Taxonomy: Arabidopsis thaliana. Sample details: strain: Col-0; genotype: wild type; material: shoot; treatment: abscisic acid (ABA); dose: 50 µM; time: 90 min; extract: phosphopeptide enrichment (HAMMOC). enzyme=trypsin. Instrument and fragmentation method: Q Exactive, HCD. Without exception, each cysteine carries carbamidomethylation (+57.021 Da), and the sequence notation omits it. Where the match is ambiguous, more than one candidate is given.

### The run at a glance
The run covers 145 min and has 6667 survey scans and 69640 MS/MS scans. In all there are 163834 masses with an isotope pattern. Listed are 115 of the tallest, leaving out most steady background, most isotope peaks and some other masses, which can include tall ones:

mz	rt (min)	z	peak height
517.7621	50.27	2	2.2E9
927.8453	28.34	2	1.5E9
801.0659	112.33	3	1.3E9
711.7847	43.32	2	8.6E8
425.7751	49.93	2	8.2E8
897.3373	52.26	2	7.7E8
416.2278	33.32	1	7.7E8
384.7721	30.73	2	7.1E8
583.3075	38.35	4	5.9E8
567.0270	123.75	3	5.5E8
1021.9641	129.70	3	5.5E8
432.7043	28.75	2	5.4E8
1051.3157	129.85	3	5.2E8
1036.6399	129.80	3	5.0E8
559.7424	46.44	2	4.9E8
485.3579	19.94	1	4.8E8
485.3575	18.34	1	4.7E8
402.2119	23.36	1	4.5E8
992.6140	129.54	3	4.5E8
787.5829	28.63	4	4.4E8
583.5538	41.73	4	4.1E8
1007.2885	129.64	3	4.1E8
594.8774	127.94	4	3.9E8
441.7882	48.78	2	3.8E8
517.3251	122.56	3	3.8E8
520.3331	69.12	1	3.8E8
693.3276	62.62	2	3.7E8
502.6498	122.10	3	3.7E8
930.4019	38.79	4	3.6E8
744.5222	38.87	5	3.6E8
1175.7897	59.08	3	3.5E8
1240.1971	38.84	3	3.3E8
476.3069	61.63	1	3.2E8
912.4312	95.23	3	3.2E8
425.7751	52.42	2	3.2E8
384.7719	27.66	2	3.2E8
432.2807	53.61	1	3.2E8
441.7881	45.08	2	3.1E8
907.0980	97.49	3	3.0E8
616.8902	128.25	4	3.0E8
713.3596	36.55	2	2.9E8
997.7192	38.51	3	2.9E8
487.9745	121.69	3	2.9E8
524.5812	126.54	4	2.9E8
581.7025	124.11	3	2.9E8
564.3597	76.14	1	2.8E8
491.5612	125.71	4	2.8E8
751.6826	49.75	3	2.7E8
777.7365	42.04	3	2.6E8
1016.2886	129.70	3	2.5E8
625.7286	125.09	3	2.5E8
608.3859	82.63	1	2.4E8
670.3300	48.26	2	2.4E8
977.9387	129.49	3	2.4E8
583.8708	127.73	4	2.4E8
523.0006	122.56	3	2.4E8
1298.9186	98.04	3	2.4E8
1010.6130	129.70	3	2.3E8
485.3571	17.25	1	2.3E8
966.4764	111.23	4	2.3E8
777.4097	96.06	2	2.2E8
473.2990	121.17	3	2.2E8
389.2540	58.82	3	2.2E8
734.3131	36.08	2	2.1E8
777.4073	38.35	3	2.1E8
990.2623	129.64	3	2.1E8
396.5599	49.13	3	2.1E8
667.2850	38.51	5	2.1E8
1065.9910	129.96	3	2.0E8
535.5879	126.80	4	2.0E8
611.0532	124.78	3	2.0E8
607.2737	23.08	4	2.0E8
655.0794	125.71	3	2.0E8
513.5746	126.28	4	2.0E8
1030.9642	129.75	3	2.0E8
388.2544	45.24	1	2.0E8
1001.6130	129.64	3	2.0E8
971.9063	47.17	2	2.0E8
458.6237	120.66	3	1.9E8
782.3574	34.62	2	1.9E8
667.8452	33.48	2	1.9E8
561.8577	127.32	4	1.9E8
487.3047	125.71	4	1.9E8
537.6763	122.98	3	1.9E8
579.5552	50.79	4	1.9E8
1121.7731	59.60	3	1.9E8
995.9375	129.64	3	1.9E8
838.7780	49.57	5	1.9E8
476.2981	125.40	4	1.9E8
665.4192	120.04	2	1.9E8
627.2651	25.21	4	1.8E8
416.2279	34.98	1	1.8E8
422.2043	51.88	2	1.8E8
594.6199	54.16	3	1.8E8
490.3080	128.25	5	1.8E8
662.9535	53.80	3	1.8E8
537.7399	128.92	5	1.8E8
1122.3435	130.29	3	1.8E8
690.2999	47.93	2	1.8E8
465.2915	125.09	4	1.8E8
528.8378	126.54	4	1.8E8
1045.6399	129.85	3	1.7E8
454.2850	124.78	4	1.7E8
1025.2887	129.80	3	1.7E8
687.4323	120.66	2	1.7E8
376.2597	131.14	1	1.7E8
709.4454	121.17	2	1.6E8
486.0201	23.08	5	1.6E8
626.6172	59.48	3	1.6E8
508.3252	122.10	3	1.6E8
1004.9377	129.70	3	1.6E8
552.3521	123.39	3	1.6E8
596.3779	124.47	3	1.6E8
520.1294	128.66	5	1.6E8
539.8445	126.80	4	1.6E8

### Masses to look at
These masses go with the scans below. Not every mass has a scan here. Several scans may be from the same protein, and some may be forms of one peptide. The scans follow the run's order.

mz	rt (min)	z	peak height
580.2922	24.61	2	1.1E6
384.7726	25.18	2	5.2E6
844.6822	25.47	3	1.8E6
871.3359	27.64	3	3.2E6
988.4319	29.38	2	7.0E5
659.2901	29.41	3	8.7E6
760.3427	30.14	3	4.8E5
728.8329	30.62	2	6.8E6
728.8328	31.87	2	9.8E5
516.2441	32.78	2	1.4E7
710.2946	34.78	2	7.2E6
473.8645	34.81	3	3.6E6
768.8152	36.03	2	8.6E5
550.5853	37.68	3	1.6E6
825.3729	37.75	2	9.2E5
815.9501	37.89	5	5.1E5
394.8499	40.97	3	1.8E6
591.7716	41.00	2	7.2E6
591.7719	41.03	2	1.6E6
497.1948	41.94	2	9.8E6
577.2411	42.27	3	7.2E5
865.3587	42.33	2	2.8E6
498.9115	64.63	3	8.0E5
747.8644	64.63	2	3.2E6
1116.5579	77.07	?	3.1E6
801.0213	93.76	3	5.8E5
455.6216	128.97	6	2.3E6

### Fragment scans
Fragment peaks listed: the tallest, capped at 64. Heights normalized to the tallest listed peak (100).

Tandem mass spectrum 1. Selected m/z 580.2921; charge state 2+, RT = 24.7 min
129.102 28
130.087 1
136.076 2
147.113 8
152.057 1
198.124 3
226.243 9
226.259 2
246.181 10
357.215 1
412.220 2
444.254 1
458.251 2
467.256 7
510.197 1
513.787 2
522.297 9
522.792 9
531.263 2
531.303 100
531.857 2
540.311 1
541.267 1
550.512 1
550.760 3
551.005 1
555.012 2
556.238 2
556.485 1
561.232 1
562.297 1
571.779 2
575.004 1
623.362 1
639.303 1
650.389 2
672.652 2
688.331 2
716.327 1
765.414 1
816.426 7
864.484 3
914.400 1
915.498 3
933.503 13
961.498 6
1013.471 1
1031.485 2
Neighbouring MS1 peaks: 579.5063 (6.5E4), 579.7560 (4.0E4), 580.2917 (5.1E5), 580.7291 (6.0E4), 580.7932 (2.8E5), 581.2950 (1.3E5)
Assigned peaks:
mz,ion
147.11,y1 +K
246.18,y2 +V
522.30,y4 +FE
650.39,y5 +K
765.41,y6 +D
864.48,y7 +V
1031.49,y8 +S(ph)
510.20,b4
914.40,b7 +KFE
1013.47,b8 +V
129.10,y1-H2O
130.09,y1-NH3
357.22,y3-H2O
933.50,y8-H3PO4
467.26,y8-H3PO4++
198.12,b2-H3PO4
412.22,b4-H3PO4
540.31,b5-H3PO4
816.43,b7-H3PO4
915.50,b8-H3PO4
458.25,b8-H3PO4++
531.30,precursor-H3PO4++
571.78,precursor-NH3++
Putative peptide: KS(ph)VDKFEVK - 0.99
Protein: hypothetical protein (AXX17_At3g09720, A0A384KII4)

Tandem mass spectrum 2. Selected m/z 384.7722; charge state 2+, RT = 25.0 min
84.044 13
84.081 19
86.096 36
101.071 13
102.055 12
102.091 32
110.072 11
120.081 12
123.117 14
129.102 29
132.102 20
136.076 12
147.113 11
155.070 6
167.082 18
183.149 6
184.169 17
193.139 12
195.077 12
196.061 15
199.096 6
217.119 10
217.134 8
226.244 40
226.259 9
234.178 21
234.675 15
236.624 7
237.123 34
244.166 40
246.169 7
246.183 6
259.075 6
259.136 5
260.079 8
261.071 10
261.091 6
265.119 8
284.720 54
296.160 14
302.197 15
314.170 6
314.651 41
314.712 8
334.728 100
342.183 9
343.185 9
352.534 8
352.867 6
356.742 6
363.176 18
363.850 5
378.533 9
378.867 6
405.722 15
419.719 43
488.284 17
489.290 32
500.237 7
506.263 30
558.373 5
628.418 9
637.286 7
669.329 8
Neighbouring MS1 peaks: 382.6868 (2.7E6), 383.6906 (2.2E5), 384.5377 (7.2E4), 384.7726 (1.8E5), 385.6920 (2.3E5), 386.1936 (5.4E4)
Assigned peaks: none made
Putative peptide: unknown

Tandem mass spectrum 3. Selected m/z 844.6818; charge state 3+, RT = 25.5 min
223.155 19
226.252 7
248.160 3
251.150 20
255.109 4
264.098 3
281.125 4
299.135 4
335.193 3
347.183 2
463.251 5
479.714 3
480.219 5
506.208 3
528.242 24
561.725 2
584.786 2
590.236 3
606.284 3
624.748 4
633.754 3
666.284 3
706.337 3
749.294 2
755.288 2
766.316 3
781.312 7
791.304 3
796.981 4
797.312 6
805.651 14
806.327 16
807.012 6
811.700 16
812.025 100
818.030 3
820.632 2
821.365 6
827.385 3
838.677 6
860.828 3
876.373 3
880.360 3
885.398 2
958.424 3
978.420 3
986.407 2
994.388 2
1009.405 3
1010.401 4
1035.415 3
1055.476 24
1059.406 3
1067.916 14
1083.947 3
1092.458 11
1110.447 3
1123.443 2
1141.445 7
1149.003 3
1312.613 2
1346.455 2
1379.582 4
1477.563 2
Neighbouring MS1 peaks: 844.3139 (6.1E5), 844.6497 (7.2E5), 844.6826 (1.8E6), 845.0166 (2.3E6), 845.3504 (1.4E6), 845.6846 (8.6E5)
Assigned peaks:
mz,ion
248.16,y2 +TK
335.19,y3 +S
463.25,y4 +Q
706.34,y6 +QD
821.37,y7 +D
958.42,y8 +H
479.71,y8++
1055.48,y9 +P
528.24,y9++
584.79,y10++ +L
1312.61,y12 +GS
876.37,y16++
1141.45,y21++
251.15,b2 +HI
480.22,b4 +ND
666.28,b6 +AD
781.31,b7 +D
1477.56,b14
827.39,y16-H3PO4++
1092.46,y21-H3PO4++
1149.00,y22-H3PO4++
347.18,b3-H2O
994.39,b10-H3PO4
561.73,b11-H3PO4++
590.24,b12-H3PO4++
1346.46,b13-H2O
633.75,b13-H3PO4++
1379.58,b14-H3PO4
986.41,b19-H3PO4++
223.16,a2
812.03,precursor-H3PO4+++
838.68,precursor-H2O+++
Putative peptide: HINDADDS(ph)GSQGSLPHDQDQSTK - 0.55; HINDADDSGS(ph)QGSLPHDQDQSTK - 0.40
Protein: Protein SPIRRIG (SPI, F4HZB2)

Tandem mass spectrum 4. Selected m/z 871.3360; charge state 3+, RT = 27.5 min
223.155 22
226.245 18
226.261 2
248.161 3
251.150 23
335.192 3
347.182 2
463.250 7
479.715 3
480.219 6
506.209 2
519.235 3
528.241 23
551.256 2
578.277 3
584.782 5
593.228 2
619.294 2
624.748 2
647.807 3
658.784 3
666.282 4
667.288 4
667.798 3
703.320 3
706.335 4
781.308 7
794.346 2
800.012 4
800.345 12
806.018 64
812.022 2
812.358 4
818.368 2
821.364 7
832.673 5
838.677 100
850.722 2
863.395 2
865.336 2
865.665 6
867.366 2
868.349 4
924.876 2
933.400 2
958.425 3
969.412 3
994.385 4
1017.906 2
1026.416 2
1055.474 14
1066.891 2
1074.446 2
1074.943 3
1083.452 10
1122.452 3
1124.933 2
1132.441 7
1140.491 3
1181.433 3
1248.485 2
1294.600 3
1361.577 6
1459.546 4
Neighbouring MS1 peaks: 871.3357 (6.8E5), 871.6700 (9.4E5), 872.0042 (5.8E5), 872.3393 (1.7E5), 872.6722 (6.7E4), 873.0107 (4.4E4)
Assigned peaks:
mz,ion
248.16,y2 +TK
335.19,y3 +S
463.25,y4 +Q
578.28,y5 +D
706.34,y6 +Q
821.36,y7 +D
958.43,y8 +H
479.72,y8++
1055.47,y9 +P
528.24,y9++
584.78,y10++ +L
1066.89,y19++
1181.43,y21++ +ND
251.15,b2 +HI
480.22,b4 +ND
551.26,b5 +A
666.28,b6 +D
781.31,b7 +D
868.35,b8 +S
519.24,y9-H2O++
619.29,y11-H3PO4++
1294.60,y12-H3PO4
647.81,y12-H3PO4++
867.37,y16-H3PO4++
924.88,y17-H3PO4++
1017.91,y19-H3PO4++
1132.44,y21-H3PO4++
347.18,b3-H2O
994.39,b10-H3PO4
1122.45,b11-H3PO4
1459.55,b14-H3PO4
223.16,a2
838.68,precursor-H3PO4+++
865.34,precursor-H2O+++
865.67,precursor-NH3+++
593.23,int(PHDQD)
Putative peptide: HINDADDSGS(ph)QGS(ph)LPHDQDQSTK - 0.75; HINDADDS(ph)GSQGS(ph)LPHDQDQSTK - 0.25
Protein: Protein SPIRRIG (SPI, F4HZB2)

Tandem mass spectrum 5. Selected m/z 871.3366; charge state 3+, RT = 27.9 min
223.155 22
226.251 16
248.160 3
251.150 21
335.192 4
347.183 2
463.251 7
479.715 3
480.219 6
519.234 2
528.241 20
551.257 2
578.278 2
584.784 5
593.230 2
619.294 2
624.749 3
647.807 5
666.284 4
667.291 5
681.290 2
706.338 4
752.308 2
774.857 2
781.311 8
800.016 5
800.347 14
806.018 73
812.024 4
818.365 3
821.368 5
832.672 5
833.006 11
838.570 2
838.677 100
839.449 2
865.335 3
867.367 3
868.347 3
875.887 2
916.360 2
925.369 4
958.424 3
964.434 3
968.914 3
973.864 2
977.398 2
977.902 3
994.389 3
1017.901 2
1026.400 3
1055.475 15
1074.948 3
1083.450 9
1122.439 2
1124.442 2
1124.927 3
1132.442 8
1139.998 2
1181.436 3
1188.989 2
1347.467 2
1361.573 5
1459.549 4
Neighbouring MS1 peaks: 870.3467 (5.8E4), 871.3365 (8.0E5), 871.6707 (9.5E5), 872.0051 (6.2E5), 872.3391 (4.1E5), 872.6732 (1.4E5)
Assigned peaks:
mz,ion
248.16,y2 +TK
335.19,y3 +S
463.25,y4 +Q
578.28,y5 +D
706.34,y6 +Q
821.37,y7 +D
958.42,y8 +H
479.72,y8++
1055.48,y9 +P
528.24,y9++
584.78,y10++ +L
973.86,y17++
1181.44,y21++
251.15,b2 +HI
480.22,b4 +ND
551.26,b5 +A
666.28,b6 +D
781.31,b7 +D
868.35,b8 +S
925.37,b9 +G
519.23,y9-H2O++
619.29,y11-H3PO4++
647.81,y12-H3PO4++
752.31,y13-NH3++
867.37,y16-H3PO4++
1017.90,y19-H3PO4++
1132.44,y21-H3PO4++
1188.99,y22-H3PO4++
347.18,b3-H2O
994.39,b10-H3PO4
1122.44,b11-H3PO4
1459.55,b14-H3PO4
1026.40,b19-H3PO4++
223.16,a2
838.68,precursor-H3PO4+++
865.34,precursor-H2O+++
593.23,int(PHDQD)
Putative peptide: HINDADDSGS(ph)QGS(ph)LPHDQDQSTK - 0.95
Protein: Protein SPIRRIG (SPI, F4HZB2)

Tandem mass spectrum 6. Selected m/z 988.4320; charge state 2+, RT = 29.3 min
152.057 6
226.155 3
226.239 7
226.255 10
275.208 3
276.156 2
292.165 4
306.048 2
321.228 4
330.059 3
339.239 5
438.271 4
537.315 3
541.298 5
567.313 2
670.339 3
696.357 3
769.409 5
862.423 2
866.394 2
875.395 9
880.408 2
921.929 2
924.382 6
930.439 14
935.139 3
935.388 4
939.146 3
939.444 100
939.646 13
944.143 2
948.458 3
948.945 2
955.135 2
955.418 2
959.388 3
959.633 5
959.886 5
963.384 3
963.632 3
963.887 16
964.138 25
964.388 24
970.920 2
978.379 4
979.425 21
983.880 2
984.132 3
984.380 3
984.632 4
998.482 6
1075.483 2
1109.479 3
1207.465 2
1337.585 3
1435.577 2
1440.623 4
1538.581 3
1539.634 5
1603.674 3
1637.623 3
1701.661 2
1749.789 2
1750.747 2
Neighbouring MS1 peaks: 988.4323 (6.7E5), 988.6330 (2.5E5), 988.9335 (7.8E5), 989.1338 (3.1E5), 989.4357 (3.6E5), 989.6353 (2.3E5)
Assigned peaks:
mz,ion
275.21,y2 +KK
438.27,y3 +Y
567.31,y4 +E
696.36,y5 +E
978.38,y7 +S(ph)D
1637.62,y13
924.38,y15++ +PI
226.16,b2 +KP
339.24,b3 +I
541.30,b5 +SD
670.34,b6 +E
769.41,b7 +V
998.48,b9 +ND
1538.58,b13
1701.66,b14 +Y
880.41,y7-H3PO4
1109.48,y9-H3PO4
1337.59,y11-H3PO4
1539.63,y13-H3PO4
1749.79,y15-H3PO4
875.40,y15-H3PO4++
321.23,b3-H2O
1440.62,b13-H3PO4
1603.67,b14-H3PO4
866.39,b15-H3PO4++
939.44,precursor-H3PO4++
979.43,precursor-H2O++
292.17,int(YK)
Putative peptide: KPISDEVNDS(ph)DEEYKK - 0.99
Protein: Uncharacterized protein T2E22.20 (T2E22.20, Q9C7A7)

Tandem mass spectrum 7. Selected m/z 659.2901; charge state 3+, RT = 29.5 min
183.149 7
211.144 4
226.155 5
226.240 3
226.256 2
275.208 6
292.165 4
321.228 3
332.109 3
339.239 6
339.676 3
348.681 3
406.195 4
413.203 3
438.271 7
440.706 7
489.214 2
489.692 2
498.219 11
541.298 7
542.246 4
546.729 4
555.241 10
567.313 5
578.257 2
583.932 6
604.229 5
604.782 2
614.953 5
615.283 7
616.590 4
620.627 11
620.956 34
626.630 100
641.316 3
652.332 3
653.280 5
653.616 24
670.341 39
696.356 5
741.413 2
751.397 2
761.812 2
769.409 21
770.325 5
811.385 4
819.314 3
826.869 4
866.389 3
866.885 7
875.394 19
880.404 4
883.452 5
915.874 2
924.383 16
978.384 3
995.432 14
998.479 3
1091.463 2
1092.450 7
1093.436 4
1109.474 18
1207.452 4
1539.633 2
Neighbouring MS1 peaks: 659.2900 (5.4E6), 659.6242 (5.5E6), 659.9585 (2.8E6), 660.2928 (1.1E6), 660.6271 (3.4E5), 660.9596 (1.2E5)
Same neutral mass as scan 6, at another charge and at about the same time. Recurring here: scan 6's b7, b9, y2, y3, y4, y5, y7 and y15++.
Assigned peaks:
mz,ion
275.21,y2 +KK
438.27,y3 +Y
567.31,y4 +E
696.36,y5 +E
348.68,y5++
811.39,y6 +D
406.20,y6++
978.38,y7 +S(ph)
489.69,y7++
1207.45,y9 +ND
604.23,y9++
819.31,y13++
924.38,y15++ +PI
616.59,y15+++
226.16,b2 +KP
339.24,b3 +I
541.30,b5 +SD
670.34,b6 +E
769.41,b7 +V
883.45,b8 +N
998.48,b9 +D
339.68,y5-H2O++
880.40,y7-H3PO4
440.71,y7-H3PO4++
995.43,y8-H3PO4
498.22,y8-H3PO4++
1109.47,y9-H3PO4
555.24,y9-H3PO4++
1539.63,y13-H3PO4
770.33,y13-H3PO4++
826.87,y14-H3PO4++
875.39,y15-H3PO4++
915.87,y15-NH3++
321.23,b3-H2O
652.33,b6-H2O
751.40,b7-H2O
866.39,b15-H3PO4++
741.41,a7
626.63,precursor-H3PO4+++
653.28,precursor-H2O+++
653.62,precursor-NH3+++
183.15,int(PI-CO)
211.14,int(PI)
292.17,int(YK)
332.11,int(SDE)
413.20,int(PISD)
542.25,int(PISDE)
641.32,int(PISDEV)
Putative peptide: KPISDEVNDS(ph)DEEYKK - 0.99
Protein: Uncharacterized protein T2E22.20 (T2E22.20, Q9C7A7)

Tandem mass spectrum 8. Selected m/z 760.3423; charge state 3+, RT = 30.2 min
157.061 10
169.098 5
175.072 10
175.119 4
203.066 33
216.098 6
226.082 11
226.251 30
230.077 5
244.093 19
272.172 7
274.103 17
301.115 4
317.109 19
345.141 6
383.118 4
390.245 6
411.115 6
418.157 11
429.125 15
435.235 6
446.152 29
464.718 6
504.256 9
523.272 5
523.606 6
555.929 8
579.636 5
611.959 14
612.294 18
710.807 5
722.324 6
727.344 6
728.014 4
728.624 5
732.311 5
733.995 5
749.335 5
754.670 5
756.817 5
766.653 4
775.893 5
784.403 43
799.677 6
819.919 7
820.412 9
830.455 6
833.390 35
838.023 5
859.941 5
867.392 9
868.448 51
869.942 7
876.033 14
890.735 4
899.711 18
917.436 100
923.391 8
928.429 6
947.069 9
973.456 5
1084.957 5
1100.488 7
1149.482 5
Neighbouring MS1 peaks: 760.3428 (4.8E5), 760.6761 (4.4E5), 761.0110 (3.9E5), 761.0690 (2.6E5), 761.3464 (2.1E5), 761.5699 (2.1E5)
Assigned peaks:
mz,ion
175.12,y1 +R
272.17,y2 +P
435.24,y3 +Y
928.43,y7
464.72,y7++
833.39,y13++
917.44,y15++ +PA
203.07,b2 +SD
317.11,b3 +N
446.15,b4 +E
504.26,y4-H3PO4
830.46,y7-H3PO4
784.40,y13-H3PO4++
819.92,y14-H3PO4++
868.45,y15-H3PO4++
429.13,b4-NH3
175.07,a2
418.16,a4
754.67,precursor-NH3+++
169.10,int(PA)
216.10,int(NE-CO)
226.08,int(NE-H2O)
230.08,int(DN)
244.09,int(NE)
Putative peptide: SDNEPAPQQQQQPTKS(ph)YPR - 0.90; SDNEPAPQQQQQPT(ph)KSYPR - 0.05
Protein: Protein EARLY FLOWERING 3 (ELF3, O82804)

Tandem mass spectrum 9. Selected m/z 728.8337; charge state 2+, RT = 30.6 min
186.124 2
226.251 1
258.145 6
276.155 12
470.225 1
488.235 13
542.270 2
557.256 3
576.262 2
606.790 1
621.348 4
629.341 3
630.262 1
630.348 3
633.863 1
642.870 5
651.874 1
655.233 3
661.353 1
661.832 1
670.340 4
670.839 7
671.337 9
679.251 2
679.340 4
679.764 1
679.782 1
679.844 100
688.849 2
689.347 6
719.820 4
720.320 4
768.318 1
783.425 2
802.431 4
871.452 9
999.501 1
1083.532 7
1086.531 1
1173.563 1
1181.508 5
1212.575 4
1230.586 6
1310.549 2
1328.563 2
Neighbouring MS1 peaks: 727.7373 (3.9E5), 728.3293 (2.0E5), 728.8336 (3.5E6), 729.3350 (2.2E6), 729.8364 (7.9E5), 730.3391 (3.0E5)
Assigned peaks:
mz,ion
276.16,y2 +EK
488.24,y4 +PD
655.23,y5 +S(ph)
768.32,y6 +L
1328.56,y12
186.12,b2 +KG
576.26,b6
689.35,b7 +I
802.43,b8 +L
1181.51,b11 +S(ph)PD
1310.55,b12 +E
258.15,y2-H2O
470.23,y4-H2O
557.26,y5-H3PO4
670.34,y6-H3PO4
783.43,y7-H3PO4
999.50,y9-H3PO4
1086.53,y10-H3PO4
1173.56,y11-H3PO4
1230.59,y12-H3PO4
671.34,b7-H2O
871.45,b9-H3PO4
1083.53,b11-H3PO4
542.27,b11-H3PO4++
1212.58,b12-H3PO4
606.79,b12-H3PO4++
661.35,a7
679.84,precursor-H3PO4++
719.82,precursor-H2O++
720.32,precursor-NH3++
Putative peptide: KGSSSEILS(ph)PDEK - 0.99
Protein: LRR receptor-like serine/threonine-protein kinase GHR1 (GHR1, C0LGQ9)

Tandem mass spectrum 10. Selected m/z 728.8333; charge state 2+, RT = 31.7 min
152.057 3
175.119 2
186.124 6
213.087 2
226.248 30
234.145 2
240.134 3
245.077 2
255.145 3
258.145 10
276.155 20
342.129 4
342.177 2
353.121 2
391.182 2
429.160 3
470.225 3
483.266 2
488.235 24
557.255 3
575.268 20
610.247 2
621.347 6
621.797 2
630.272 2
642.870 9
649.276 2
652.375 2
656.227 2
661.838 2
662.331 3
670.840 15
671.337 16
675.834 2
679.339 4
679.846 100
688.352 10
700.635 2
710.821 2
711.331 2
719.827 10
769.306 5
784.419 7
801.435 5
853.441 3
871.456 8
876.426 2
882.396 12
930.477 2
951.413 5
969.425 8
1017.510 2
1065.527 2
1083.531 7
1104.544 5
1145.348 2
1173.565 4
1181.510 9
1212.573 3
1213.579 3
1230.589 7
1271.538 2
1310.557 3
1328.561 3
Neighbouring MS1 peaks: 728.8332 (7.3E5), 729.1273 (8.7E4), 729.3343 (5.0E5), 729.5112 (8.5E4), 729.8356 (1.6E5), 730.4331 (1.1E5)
The same precursor as scan 9. A modification may sit on another residue here, which would move the fragments between the two sites. Shared peaks include that scan's b2, b11, b12, y2, y4 and y12.
Assigned peaks:
mz,ion
276.16,y2 +EK
391.18,y3 +D
488.24,y4 +P
575.27,y5 +S
688.35,y6 +L
801.44,y7 +I
930.48,y8 +E
1017.51,y9 +S
1104.54,y10 +S
1271.54,y11 +S(ph)
1328.56,y12 +G
186.12,b2 +KG
353.12,b3 +S(ph)
656.23,b6 +SSE
769.31,b7 +I
882.40,b8 +L
969.43,b9 +S
1181.51,b11 +PD
1310.56,b12 +E
258.15,y2-H2O
470.23,y4-H2O
557.26,y5-H2O
1173.57,y11-H3PO4
1230.59,y12-H3PO4
255.15,b3-H3PO4
342.18,b4-H3PO4
671.34,b7-H3PO4
784.42,b8-H3PO4
871.46,b9-H3PO4
951.41,b9-H2O
1083.53,b11-H3PO4
1212.57,b12-H3PO4
679.85,precursor-H3PO4++
719.83,precursor-H2O++
213.09,int(PD)
245.08,int(DE)
342.13,int(PDE)
429.16,int(SPDE)
1213.58,b12-H3PO4 isotope
Putative peptide: KGS(ph)SSEILSPDEK - 0.98
Protein: LRR receptor-like serine/threonine-protein kinase GHR1 (GHR1, C0LGQ9)

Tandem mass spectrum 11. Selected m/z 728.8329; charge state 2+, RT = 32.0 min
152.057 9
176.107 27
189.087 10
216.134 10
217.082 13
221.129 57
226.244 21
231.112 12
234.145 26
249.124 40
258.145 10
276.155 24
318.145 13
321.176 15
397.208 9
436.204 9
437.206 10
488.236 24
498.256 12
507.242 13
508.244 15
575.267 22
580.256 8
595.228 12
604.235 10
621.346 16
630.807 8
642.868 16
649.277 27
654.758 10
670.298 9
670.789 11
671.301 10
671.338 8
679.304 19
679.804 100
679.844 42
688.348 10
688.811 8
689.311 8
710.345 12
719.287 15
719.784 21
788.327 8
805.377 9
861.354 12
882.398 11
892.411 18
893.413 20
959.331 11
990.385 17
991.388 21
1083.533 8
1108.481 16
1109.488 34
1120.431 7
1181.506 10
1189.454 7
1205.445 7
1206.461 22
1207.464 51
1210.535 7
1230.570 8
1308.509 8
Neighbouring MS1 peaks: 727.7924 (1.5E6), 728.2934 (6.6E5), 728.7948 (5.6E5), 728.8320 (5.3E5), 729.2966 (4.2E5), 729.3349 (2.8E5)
Assigned peaks:
mz,ion
276.16,y2 +EK
488.24,y4 +PD
575.27,y5 +S
688.35,y6 +L
882.40,b8
1181.51,b11 +SPD
258.15,y2-H2O
671.34,b7-H3PO4
1083.53,b11-H3PO4
679.84,precursor-H3PO4++
Putative peptide: KGSS(ph)SEILSPDEK - 0.30; KGSSS(ph)EILSPDEK - 0.30; KGS(ph)SSEILSPDEK - 0.25
Protein: LRR receptor-like serine/threonine-protein kinase GHR1 (GHR1, C0LGQ9)

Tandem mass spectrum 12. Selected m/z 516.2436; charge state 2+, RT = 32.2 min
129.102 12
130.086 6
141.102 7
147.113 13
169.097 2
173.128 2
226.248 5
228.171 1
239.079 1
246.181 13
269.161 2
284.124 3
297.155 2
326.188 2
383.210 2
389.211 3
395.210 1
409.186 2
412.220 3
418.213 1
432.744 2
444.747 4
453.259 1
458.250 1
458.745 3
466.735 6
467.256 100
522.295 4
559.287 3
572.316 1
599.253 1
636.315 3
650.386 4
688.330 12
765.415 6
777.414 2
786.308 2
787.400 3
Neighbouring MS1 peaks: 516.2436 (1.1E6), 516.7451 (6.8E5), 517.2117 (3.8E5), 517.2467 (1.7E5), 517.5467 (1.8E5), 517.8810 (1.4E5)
Against scan 1, the neutral mass is about 128.10 Da lighter. Recurring here: that scan's y1, y2, y4, y5 and y6. Moved by the same mass: scan 1's b7 to 786.31 (b6 here).
Assigned peaks:
mz,ion
147.11,y1 +K
246.18,y2 +V
522.30,y4 +FE
650.39,y5 +K
765.42,y6 +D
383.21,y6++
432.74,y7++ +V
786.31,b6
129.10,y1-H2O
130.09,y1-NH3
228.17,y2-H2O
169.10,b2-H3PO4
284.12,b3-H3PO4
412.22,b4-H3PO4
559.29,b5-H3PO4
688.33,b6-H3PO4
787.40,b7-H3PO4
239.08,a2
467.26,precursor-H3PO4++
Putative peptide: S(ph)VDKFEVK - 0.99
Protein: hypothetical protein (AXX17_At3g09720, A0A384KII4)

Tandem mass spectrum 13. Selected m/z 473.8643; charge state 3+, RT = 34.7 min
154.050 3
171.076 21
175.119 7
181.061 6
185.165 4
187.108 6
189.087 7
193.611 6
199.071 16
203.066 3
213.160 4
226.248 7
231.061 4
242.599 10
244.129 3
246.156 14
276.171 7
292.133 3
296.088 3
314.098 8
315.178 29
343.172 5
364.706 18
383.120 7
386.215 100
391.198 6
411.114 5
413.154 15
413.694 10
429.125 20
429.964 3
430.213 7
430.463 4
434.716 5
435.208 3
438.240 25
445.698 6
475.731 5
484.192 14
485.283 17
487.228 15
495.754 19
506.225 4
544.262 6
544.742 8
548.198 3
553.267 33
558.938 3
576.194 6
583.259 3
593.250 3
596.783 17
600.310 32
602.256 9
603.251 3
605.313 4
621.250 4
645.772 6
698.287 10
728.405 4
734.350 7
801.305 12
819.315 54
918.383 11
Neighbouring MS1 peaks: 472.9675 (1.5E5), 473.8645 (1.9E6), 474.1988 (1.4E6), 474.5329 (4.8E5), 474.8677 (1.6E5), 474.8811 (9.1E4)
Assigned peaks:
mz,ion
175.12,y1 +R
246.16,y2 +A
413.15,y3 +S(ph)
484.19,y4 +A
242.60,y4++
583.26,y5 +V
292.13,y5++
698.29,y6 +D
413.69,y7++ +K
487.23,y8++ +F
544.74,y9++ +D
602.26,y10++ +D
645.77,y11++ +S
315.18,y3-H3PO4
386.22,y4-H3PO4
193.61,y4-H3PO4++
485.28,y5-H3PO4
600.31,y6-H3PO4
728.41,y7-H3PO4
364.71,y7-H3PO4++
438.24,y8-H3PO4++
495.75,y9-H3PO4++
553.27,y10-H3PO4++
593.25,y10-H2O++
596.78,y11-H3PO4++
199.07,b2-H2O
314.10,b3-H2O
429.13,b4-H2O
576.19,b5-H2O
819.32,b7-H2O
918.38,b8-H2O
189.09,a2
203.07,int(SD)
231.06,int(DD)
244.13,int(KD)
276.17,int(FK)
391.20,int(DFK)
506.23,int(DDFK)
Putative peptide: ESDDFKDVAS(ph)AR - 0.99
Protein: Protein SPIRRIG (SPI, F4HZB2)

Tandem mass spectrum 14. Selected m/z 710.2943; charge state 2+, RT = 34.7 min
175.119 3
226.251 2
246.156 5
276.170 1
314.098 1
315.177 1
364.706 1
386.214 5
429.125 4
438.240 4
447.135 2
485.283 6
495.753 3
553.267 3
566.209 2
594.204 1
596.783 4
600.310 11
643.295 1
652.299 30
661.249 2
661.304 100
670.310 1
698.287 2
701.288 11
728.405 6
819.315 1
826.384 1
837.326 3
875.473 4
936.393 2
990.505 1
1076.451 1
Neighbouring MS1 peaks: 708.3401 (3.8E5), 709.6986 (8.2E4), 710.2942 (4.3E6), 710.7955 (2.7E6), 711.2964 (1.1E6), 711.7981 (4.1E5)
The same neutral mass as scan 13, in a different charge state and at about the same time. The peaks in common include that scan's y1, y2 and y6.
Assigned peaks:
mz,ion
175.12,y1 +R
246.16,y2 +A
698.29,y6
826.38,y7 +K
447.14,b4
594.20,b5 +F
837.33,b7 +KD
936.39,b8 +V
315.18,y3-H3PO4
386.21,y4-H3PO4
485.28,y5-H3PO4
600.31,y6-H3PO4
728.41,y7-H3PO4
364.71,y7-H3PO4++
875.47,y8-H3PO4
438.24,y8-H3PO4++
990.51,y9-H3PO4
495.75,y9-H3PO4++
553.27,y10-H3PO4++
596.78,y11-H3PO4++
314.10,b3-H2O
429.13,b4-H2O
819.32,b7-H2O
1076.45,b10-H3PO4
566.21,a5
661.30,precursor-H3PO4++
701.29,precursor-H2O++
276.17,int(FK)
Putative peptide: ESDDFKDVAS(ph)AR - 0.99
Protein: Protein SPIRRIG (SPI, F4HZB2)

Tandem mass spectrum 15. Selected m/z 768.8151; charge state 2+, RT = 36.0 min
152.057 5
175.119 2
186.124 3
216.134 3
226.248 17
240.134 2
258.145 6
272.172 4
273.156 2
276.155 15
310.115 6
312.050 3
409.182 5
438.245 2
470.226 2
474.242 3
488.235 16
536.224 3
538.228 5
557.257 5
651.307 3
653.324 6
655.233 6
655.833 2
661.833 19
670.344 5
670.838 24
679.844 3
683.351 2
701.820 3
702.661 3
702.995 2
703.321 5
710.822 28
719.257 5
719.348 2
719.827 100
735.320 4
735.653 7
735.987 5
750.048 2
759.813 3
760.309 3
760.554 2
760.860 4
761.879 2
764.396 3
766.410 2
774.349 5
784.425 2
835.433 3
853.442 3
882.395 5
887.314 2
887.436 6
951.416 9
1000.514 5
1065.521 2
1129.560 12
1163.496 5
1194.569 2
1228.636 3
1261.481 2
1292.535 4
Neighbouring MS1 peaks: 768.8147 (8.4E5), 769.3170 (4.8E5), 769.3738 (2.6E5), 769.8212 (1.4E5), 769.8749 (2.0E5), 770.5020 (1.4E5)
Relative to scan 9, this peptide measures about 79.96 Da heavier. The peaks in common include scan 9's b2, y2, y4 and y5. Shifted by that mass: scan 9's b8 to 882.40, b11 to 1261.48.
Assigned peaks:
mz,ion
276.16,y2 +EK
488.24,y4 +PD
655.23,y5 +S(ph)
186.12,b2 +KG
273.16,b3 +S
882.40,b8
1261.48,b11 +S(ph)PD
258.15,y2-H2O
470.23,y4-H2O
557.26,y5-H3PO4
670.34,y6-H3PO4
784.43,b8-H3PO4
951.42,b9-H3PO4
1163.50,b11-H3PO4
1292.54,b12-H3PO4
719.83,precursor-H3PO4++
759.81,precursor-H2O++
760.31,precursor-NH3++
Putative peptide: KGSS(ph)SEILS(ph)PDEK - 0.50; KGSSS(ph)EILS(ph)PDEK - 0.40
Protein: LRR receptor-like serine/threonine-protein kinase GHR1 (GHR1, C0LGQ9)

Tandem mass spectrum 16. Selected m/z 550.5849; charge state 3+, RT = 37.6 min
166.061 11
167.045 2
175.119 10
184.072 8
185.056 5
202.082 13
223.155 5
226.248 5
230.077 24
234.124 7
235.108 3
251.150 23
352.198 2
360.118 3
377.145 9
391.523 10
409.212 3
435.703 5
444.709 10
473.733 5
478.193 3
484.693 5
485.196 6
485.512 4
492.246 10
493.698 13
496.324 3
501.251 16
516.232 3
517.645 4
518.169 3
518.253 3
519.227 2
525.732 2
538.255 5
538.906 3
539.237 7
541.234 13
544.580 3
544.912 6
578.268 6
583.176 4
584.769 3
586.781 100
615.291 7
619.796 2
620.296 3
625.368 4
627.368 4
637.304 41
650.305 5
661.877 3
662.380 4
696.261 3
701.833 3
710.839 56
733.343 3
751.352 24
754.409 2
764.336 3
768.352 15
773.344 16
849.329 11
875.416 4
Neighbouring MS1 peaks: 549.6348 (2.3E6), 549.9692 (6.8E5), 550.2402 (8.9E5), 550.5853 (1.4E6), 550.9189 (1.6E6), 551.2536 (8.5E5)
Assigned peaks:
mz,ion
175.12,y1 +R
409.21,y6++
473.73,y7++ +E
538.26,y8++ +E
586.78,y9++ +P
637.30,y10++ +T
710.84,y11++ +F
768.35,y12++ +D
230.08,b2 +ND
377.15,b3 +F
478.19,b4 +T
578.27,y9-NH3++
701.83,y11-H2O++
360.12,b3-NH3
202.08,a2
544.58,precursor-H2O+++
544.91,precursor-NH3+++
Putative peptide: NDFTPEEEEEVRR - 0.99
Protein: SKP1-like protein 1A (SKP1A, Q39255) (or a close relative)

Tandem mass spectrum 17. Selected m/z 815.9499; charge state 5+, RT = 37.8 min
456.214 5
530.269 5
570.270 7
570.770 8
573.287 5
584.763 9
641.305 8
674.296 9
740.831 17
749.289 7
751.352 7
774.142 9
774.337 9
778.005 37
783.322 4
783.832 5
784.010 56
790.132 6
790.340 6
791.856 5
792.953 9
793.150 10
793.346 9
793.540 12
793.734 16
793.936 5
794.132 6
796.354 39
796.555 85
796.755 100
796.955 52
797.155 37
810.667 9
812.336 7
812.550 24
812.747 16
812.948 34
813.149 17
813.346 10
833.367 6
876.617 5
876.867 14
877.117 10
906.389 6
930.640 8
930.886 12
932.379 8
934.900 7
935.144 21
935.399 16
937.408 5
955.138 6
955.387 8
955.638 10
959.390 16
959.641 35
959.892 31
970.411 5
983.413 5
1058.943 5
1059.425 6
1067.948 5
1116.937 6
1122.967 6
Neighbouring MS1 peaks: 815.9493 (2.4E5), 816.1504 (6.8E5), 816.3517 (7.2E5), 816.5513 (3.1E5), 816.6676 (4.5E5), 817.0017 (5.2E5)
Assigned peaks:
mz,ion
456.21,y7++
570.27,y9++ +ID
740.83,y12++ +PED
932.38,y24+++
573.29,b5
584.76,b11++
641.31,b12++ +L
796.35,precursor-H3PO4^5
812.34,precursor-H2O^5
812.55,precursor-NH3^5
570.77,y9++ isotope
796.56,precursor-H3PO4^5 isotope
796.76,precursor-H3PO4^5 2nd isotope
796.96,precursor-H3PO4^5 3rd isotope
812.75,precursor-NH3^5 isotope
812.95,precursor-NH3^5 2nd isotope
813.15,precursor-NH3^5 3rd isotope
Putative peptide: LKDTDNGAESHLATENHSQEGHGS(ph)PEDIDNDREYSK - 0.35; LKDTDNGAESHLATENHS(ph)QEGHGSPEDIDNDREYSK - 0.15; LKDTDNGAESHLAT(ph)ENHSQEGHGSPEDIDNDREYSK - 0.05
Protein: Protein EARLY FLOWERING 3 (ELF3, O82804), if the peptide is right

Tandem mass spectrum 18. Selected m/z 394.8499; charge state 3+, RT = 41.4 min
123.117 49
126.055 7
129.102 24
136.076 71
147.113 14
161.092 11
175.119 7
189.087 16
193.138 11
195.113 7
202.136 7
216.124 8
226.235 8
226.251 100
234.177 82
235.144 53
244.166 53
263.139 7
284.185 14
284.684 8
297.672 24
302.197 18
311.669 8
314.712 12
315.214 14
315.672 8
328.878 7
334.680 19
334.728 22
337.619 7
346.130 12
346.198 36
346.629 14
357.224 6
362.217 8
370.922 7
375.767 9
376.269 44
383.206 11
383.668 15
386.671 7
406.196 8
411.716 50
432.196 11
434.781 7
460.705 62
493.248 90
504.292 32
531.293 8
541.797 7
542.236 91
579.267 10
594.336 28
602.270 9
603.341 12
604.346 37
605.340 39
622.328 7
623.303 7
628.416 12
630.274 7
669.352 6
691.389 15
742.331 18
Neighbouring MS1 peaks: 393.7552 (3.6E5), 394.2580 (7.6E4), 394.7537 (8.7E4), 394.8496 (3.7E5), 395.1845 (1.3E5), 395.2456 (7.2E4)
Assigned peaks:
mz,ion
147.11,y1 +K
244.17,y2 +P
383.67,y6++
432.20,y7++ +P
460.71,y8++ +G
542.24,y9++ +Y
263.14,b2 +VY
129.10,y1-H2O
531.29,y5-H3PO4
334.68,y6-H3PO4++
383.21,y7-H3PO4++
411.72,y8-H3PO4++
493.25,y9-H3PO4++
235.14,a2
136.08,imm Y
Putative peptide: VYGPHFAS(ph)PK - 0.99
Protein: Glutathione S-transferase F9 (GSTF9, O80852)

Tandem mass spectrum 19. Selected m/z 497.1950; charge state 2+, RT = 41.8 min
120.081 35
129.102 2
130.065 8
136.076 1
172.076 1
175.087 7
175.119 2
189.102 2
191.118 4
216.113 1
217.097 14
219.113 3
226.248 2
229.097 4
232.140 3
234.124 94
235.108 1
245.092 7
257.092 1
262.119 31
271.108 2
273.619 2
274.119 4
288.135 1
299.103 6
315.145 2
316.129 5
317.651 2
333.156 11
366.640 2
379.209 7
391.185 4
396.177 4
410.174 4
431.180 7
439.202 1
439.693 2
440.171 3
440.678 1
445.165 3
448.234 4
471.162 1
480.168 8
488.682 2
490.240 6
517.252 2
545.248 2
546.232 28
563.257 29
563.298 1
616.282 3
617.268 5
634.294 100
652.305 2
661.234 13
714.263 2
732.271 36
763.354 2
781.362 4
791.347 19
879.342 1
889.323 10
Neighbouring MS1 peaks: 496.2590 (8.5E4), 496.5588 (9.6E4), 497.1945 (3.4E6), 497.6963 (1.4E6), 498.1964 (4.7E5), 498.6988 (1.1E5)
Assigned peaks: none made
Putative peptide: unassigned

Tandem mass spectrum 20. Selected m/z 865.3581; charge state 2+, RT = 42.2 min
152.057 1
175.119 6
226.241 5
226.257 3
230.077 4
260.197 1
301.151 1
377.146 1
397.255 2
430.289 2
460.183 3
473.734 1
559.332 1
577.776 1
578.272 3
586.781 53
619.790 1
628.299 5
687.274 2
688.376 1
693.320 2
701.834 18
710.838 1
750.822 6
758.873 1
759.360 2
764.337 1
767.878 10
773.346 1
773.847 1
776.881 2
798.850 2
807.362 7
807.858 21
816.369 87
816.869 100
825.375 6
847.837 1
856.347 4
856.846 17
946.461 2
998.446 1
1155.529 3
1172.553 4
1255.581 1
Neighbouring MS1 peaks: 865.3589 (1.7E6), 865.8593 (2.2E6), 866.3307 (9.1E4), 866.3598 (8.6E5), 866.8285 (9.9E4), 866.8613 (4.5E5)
Compared with scan 16, this peptide measures about 79.97 Da heavier. The peaks in common include that scan's b2, b3, y1, y7++ and y9++. Moved by the same mass, divided by the ion's charge: scan 16's y11++ to 750.82.
Assigned peaks:
mz,ion
175.12,y1 +R
430.29,y3 +VR
559.33,y4 +E
688.38,y5 +E
946.46,y7 +EE
473.73,y7++
1172.55,y9 +PE
586.78,y9++
750.82,y11++ +FT(ph)
230.08,b2 +ND
377.15,b3 +F
1155.53,y9-NH3
577.78,y9-H2O++
578.27,y9-NH3++
1255.58,y10-H3PO4
628.30,y10-H3PO4++
701.83,y11-H3PO4++
460.18,b4-H3PO4
816.37,precursor-H3PO4++
856.35,precursor-H2O++
856.85,precursor-NH3++
816.87,precursor-H3PO4++ isotope
Putative peptide: NDFT(ph)PEEEEEVRR - 0.99
Protein: SKP1-like protein 1A (SKP1A, Q39255) (or a close relative)

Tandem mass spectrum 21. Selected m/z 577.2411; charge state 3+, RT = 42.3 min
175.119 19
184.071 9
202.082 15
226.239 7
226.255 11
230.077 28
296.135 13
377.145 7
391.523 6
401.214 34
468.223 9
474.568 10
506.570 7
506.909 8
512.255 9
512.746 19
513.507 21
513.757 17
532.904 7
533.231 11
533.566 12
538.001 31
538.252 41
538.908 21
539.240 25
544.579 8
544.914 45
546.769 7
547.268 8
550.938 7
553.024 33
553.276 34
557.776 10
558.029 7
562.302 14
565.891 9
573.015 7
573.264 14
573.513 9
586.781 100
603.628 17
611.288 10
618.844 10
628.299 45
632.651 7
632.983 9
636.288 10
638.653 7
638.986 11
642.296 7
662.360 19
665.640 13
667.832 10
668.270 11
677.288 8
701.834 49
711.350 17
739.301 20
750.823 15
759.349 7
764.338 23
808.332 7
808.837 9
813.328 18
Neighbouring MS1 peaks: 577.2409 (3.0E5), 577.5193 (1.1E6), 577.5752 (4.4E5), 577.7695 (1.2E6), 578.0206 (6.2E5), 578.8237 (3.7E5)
Same neutral mass as scan 20, at another charge and at about the same time. Shared peaks include that scan's b2, b3, y1, y9++ and y11++.
Assigned peaks:
mz,ion
175.12,y1 +R
538.25,y8++
586.78,y9++ +P
677.29,y10++ +T(ph)
750.82,y11++ +F
808.33,y12++ +D
230.08,b2 +ND
377.15,b3 +F
628.30,y10-H3PO4++
701.83,y11-H3PO4++
759.35,y12-H3PO4++
202.08,a2
544.58,precursor-H3PO4+++
808.84,y12++ isotope
Putative peptide: NDFT(ph)PEEEEEVRR - 0.99
Protein: SKP1-like protein 1A (SKP1A, Q39255) (or a close relative)

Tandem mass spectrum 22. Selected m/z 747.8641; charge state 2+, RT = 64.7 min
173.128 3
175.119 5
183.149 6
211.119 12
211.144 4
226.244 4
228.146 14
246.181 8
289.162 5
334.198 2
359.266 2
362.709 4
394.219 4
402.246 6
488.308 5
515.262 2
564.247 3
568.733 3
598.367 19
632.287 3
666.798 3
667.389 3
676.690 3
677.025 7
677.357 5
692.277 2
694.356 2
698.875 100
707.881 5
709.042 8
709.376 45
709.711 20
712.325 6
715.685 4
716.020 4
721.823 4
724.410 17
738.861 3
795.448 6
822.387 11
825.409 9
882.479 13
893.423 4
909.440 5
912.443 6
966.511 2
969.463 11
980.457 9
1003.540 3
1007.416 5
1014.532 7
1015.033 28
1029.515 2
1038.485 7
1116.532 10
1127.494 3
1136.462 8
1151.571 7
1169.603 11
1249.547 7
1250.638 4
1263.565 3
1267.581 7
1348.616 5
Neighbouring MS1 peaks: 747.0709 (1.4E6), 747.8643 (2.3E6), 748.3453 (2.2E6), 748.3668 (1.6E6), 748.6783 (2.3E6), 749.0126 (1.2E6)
Assigned peaks:
mz,ion
246.18,y2 +VK
359.27,y3 +L
488.31,y4 +E
1003.54,y9
1267.58,y11 +PS(ph)
228.15,b2 +AR
692.28,b6
1007.42,b9 +SLD
1136.46,b10 +E
568.73,b10++
1249.55,b11 +L
1348.62,b12 +V
1169.60,y11-H3PO4
211.12,b2-NH3
394.22,b4-H3PO4
909.44,b9-H3PO4
1038.49,b10-H3PO4
1151.57,b11-H3PO4
1250.64,b12-H3PO4
698.88,precursor-H3PO4++
738.86,precursor-H2O++
Putative peptide: ARPS(ph)AESLDELVK - 0.98
Protein: Monodehydroascorbate reductase 1, peroxisomal (MDAR1, Q9LFA3)

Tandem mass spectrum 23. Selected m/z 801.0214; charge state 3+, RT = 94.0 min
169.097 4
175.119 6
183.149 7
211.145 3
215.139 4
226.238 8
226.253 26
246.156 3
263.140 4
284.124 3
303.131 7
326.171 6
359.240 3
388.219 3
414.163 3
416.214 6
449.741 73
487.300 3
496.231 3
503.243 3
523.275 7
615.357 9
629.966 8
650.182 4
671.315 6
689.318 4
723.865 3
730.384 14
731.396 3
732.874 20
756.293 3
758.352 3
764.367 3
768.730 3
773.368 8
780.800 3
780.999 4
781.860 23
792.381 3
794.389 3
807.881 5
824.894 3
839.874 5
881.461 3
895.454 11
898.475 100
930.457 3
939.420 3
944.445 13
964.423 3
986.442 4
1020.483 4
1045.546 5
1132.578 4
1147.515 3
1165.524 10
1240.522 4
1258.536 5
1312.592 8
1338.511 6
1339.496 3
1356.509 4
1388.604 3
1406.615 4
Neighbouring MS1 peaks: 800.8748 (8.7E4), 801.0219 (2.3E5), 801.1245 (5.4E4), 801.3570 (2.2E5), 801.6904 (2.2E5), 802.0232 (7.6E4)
Assigned peaks:
mz,ion
175.12,y1 +R
246.16,y2 +A
359.24,y3 +L
487.30,y4 +Q
615.36,y5 +Q
730.38,y6 +D
898.48,y8 +PA
449.74,y8++
1045.55,y9 +F
523.28,y9++
1132.58,y10 +S
773.37,y15++
303.13,b3 +TSN
416.21,b4 +L
503.24,b5 +S
689.32,b6 +W
1356.51,b13
764.37,y15-H2O++
807.88,y16-H3PO4++
671.32,b6-H2O
758.35,b7-H3PO4
1258.54,b13-H3PO4
1338.51,b13-H2O
1339.50,b13-NH3
388.22,a4
169.10,int(PA)
284.12,int(PAD)
414.16,int(PGSGD)
Putative peptide: TSNLSWS(ph)PGSGDSFPADQQLAR - 0.90; TSNLSWSPGS(ph)GDSFPADQQLAR - 0.05
Protein: LRR receptor-like serine/threonine-protein kinase GHR1 (GHR1, C0LGQ9)

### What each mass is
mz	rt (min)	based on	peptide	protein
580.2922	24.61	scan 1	KS(ph)VDKFEVK	hypothetical protein (A0A384KII4)
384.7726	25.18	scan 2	no label	-
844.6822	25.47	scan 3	HINDADDS(ph)GSQGSLPHDQDQSTK (site uncertain)	SPI
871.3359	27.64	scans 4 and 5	HINDADDSGS(ph)QGS(ph)LPHDQDQSTK	SPI
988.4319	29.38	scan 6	KPISDEVNDS(ph)DEEYKK	T2E22.20
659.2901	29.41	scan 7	KPISDEVNDS(ph)DEEYKK	T2E22.20
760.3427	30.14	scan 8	SDNEPAPQQQQQPTKS(ph)YPR (site uncertain)	ELF3
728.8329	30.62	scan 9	KGSSSEILS(ph)PDEK	GHR1
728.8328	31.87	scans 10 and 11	KGS(ph)SSEILSPDEK	GHR1
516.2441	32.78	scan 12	S(ph)VDKFEVK	hypothetical protein (A0A384KII4)
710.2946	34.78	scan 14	ESDDFKDVAS(ph)AR	SPI
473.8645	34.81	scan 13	ESDDFKDVAS(ph)AR	SPI
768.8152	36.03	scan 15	KGSS(ph)SEILS(ph)PDEK (site uncertain)	GHR1
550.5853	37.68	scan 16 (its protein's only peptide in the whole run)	NDFTPEEEEEVRR	SKP1A (or a close relative) (rests on one peptide)
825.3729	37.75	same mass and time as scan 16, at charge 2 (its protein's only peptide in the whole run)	NDFTPEEEEEVRR	SKP1A (or a close relative) (rests on one peptide)
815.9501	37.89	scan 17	LKDTDNGAESHLATENHSQEGHGS(ph)PEDIDNDREYSK (only a guess)	ELF3, if the peptide is right
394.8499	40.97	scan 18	VYGPHFAS(ph)PK	GSTF9
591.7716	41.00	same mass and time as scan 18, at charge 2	VYGPHFAS(ph)PK	GSTF9
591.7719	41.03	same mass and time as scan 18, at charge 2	VYGPHFAS(ph)PK	GSTF9
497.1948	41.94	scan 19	no label	-
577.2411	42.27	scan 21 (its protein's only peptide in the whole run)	NDFT(ph)PEEEEEVRR	SKP1A (or a close relative) (rests on one peptide)
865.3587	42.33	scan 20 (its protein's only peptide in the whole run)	NDFT(ph)PEEEEEVRR	SKP1A (or a close relative) (rests on one peptide)
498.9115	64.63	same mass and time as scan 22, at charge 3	ARPS(ph)AESLDELVK	MDAR1
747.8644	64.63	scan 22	ARPS(ph)AESLDELVK	MDAR1
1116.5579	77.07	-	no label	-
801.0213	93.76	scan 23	TSNLSWS(ph)PGSGDSFPADQQLAR (site uncertain)	GHR1
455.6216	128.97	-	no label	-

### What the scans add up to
- Scans 1 and 12: 2 peptides of hypothetical protein (AXX17_At3g09720, A0A384KII4). These scans cover residues 26-34 of its 149 residues.
- Scans 3, 4, 5, 13 and 14: 2 peptides of Protein SPIRRIG (SPI, F4HZB2). These scans cover residues 1954-1976 and 2668-2679 of its 3601 residues.
- Scans 9, 10, 11, 15 and 23: 2 peptides of LRR receptor-like serine/threonine-protein kinase GHR1 (GHR1, C0LGQ9). These scans cover residues 696-708 and 720-741 of its 1053 residues.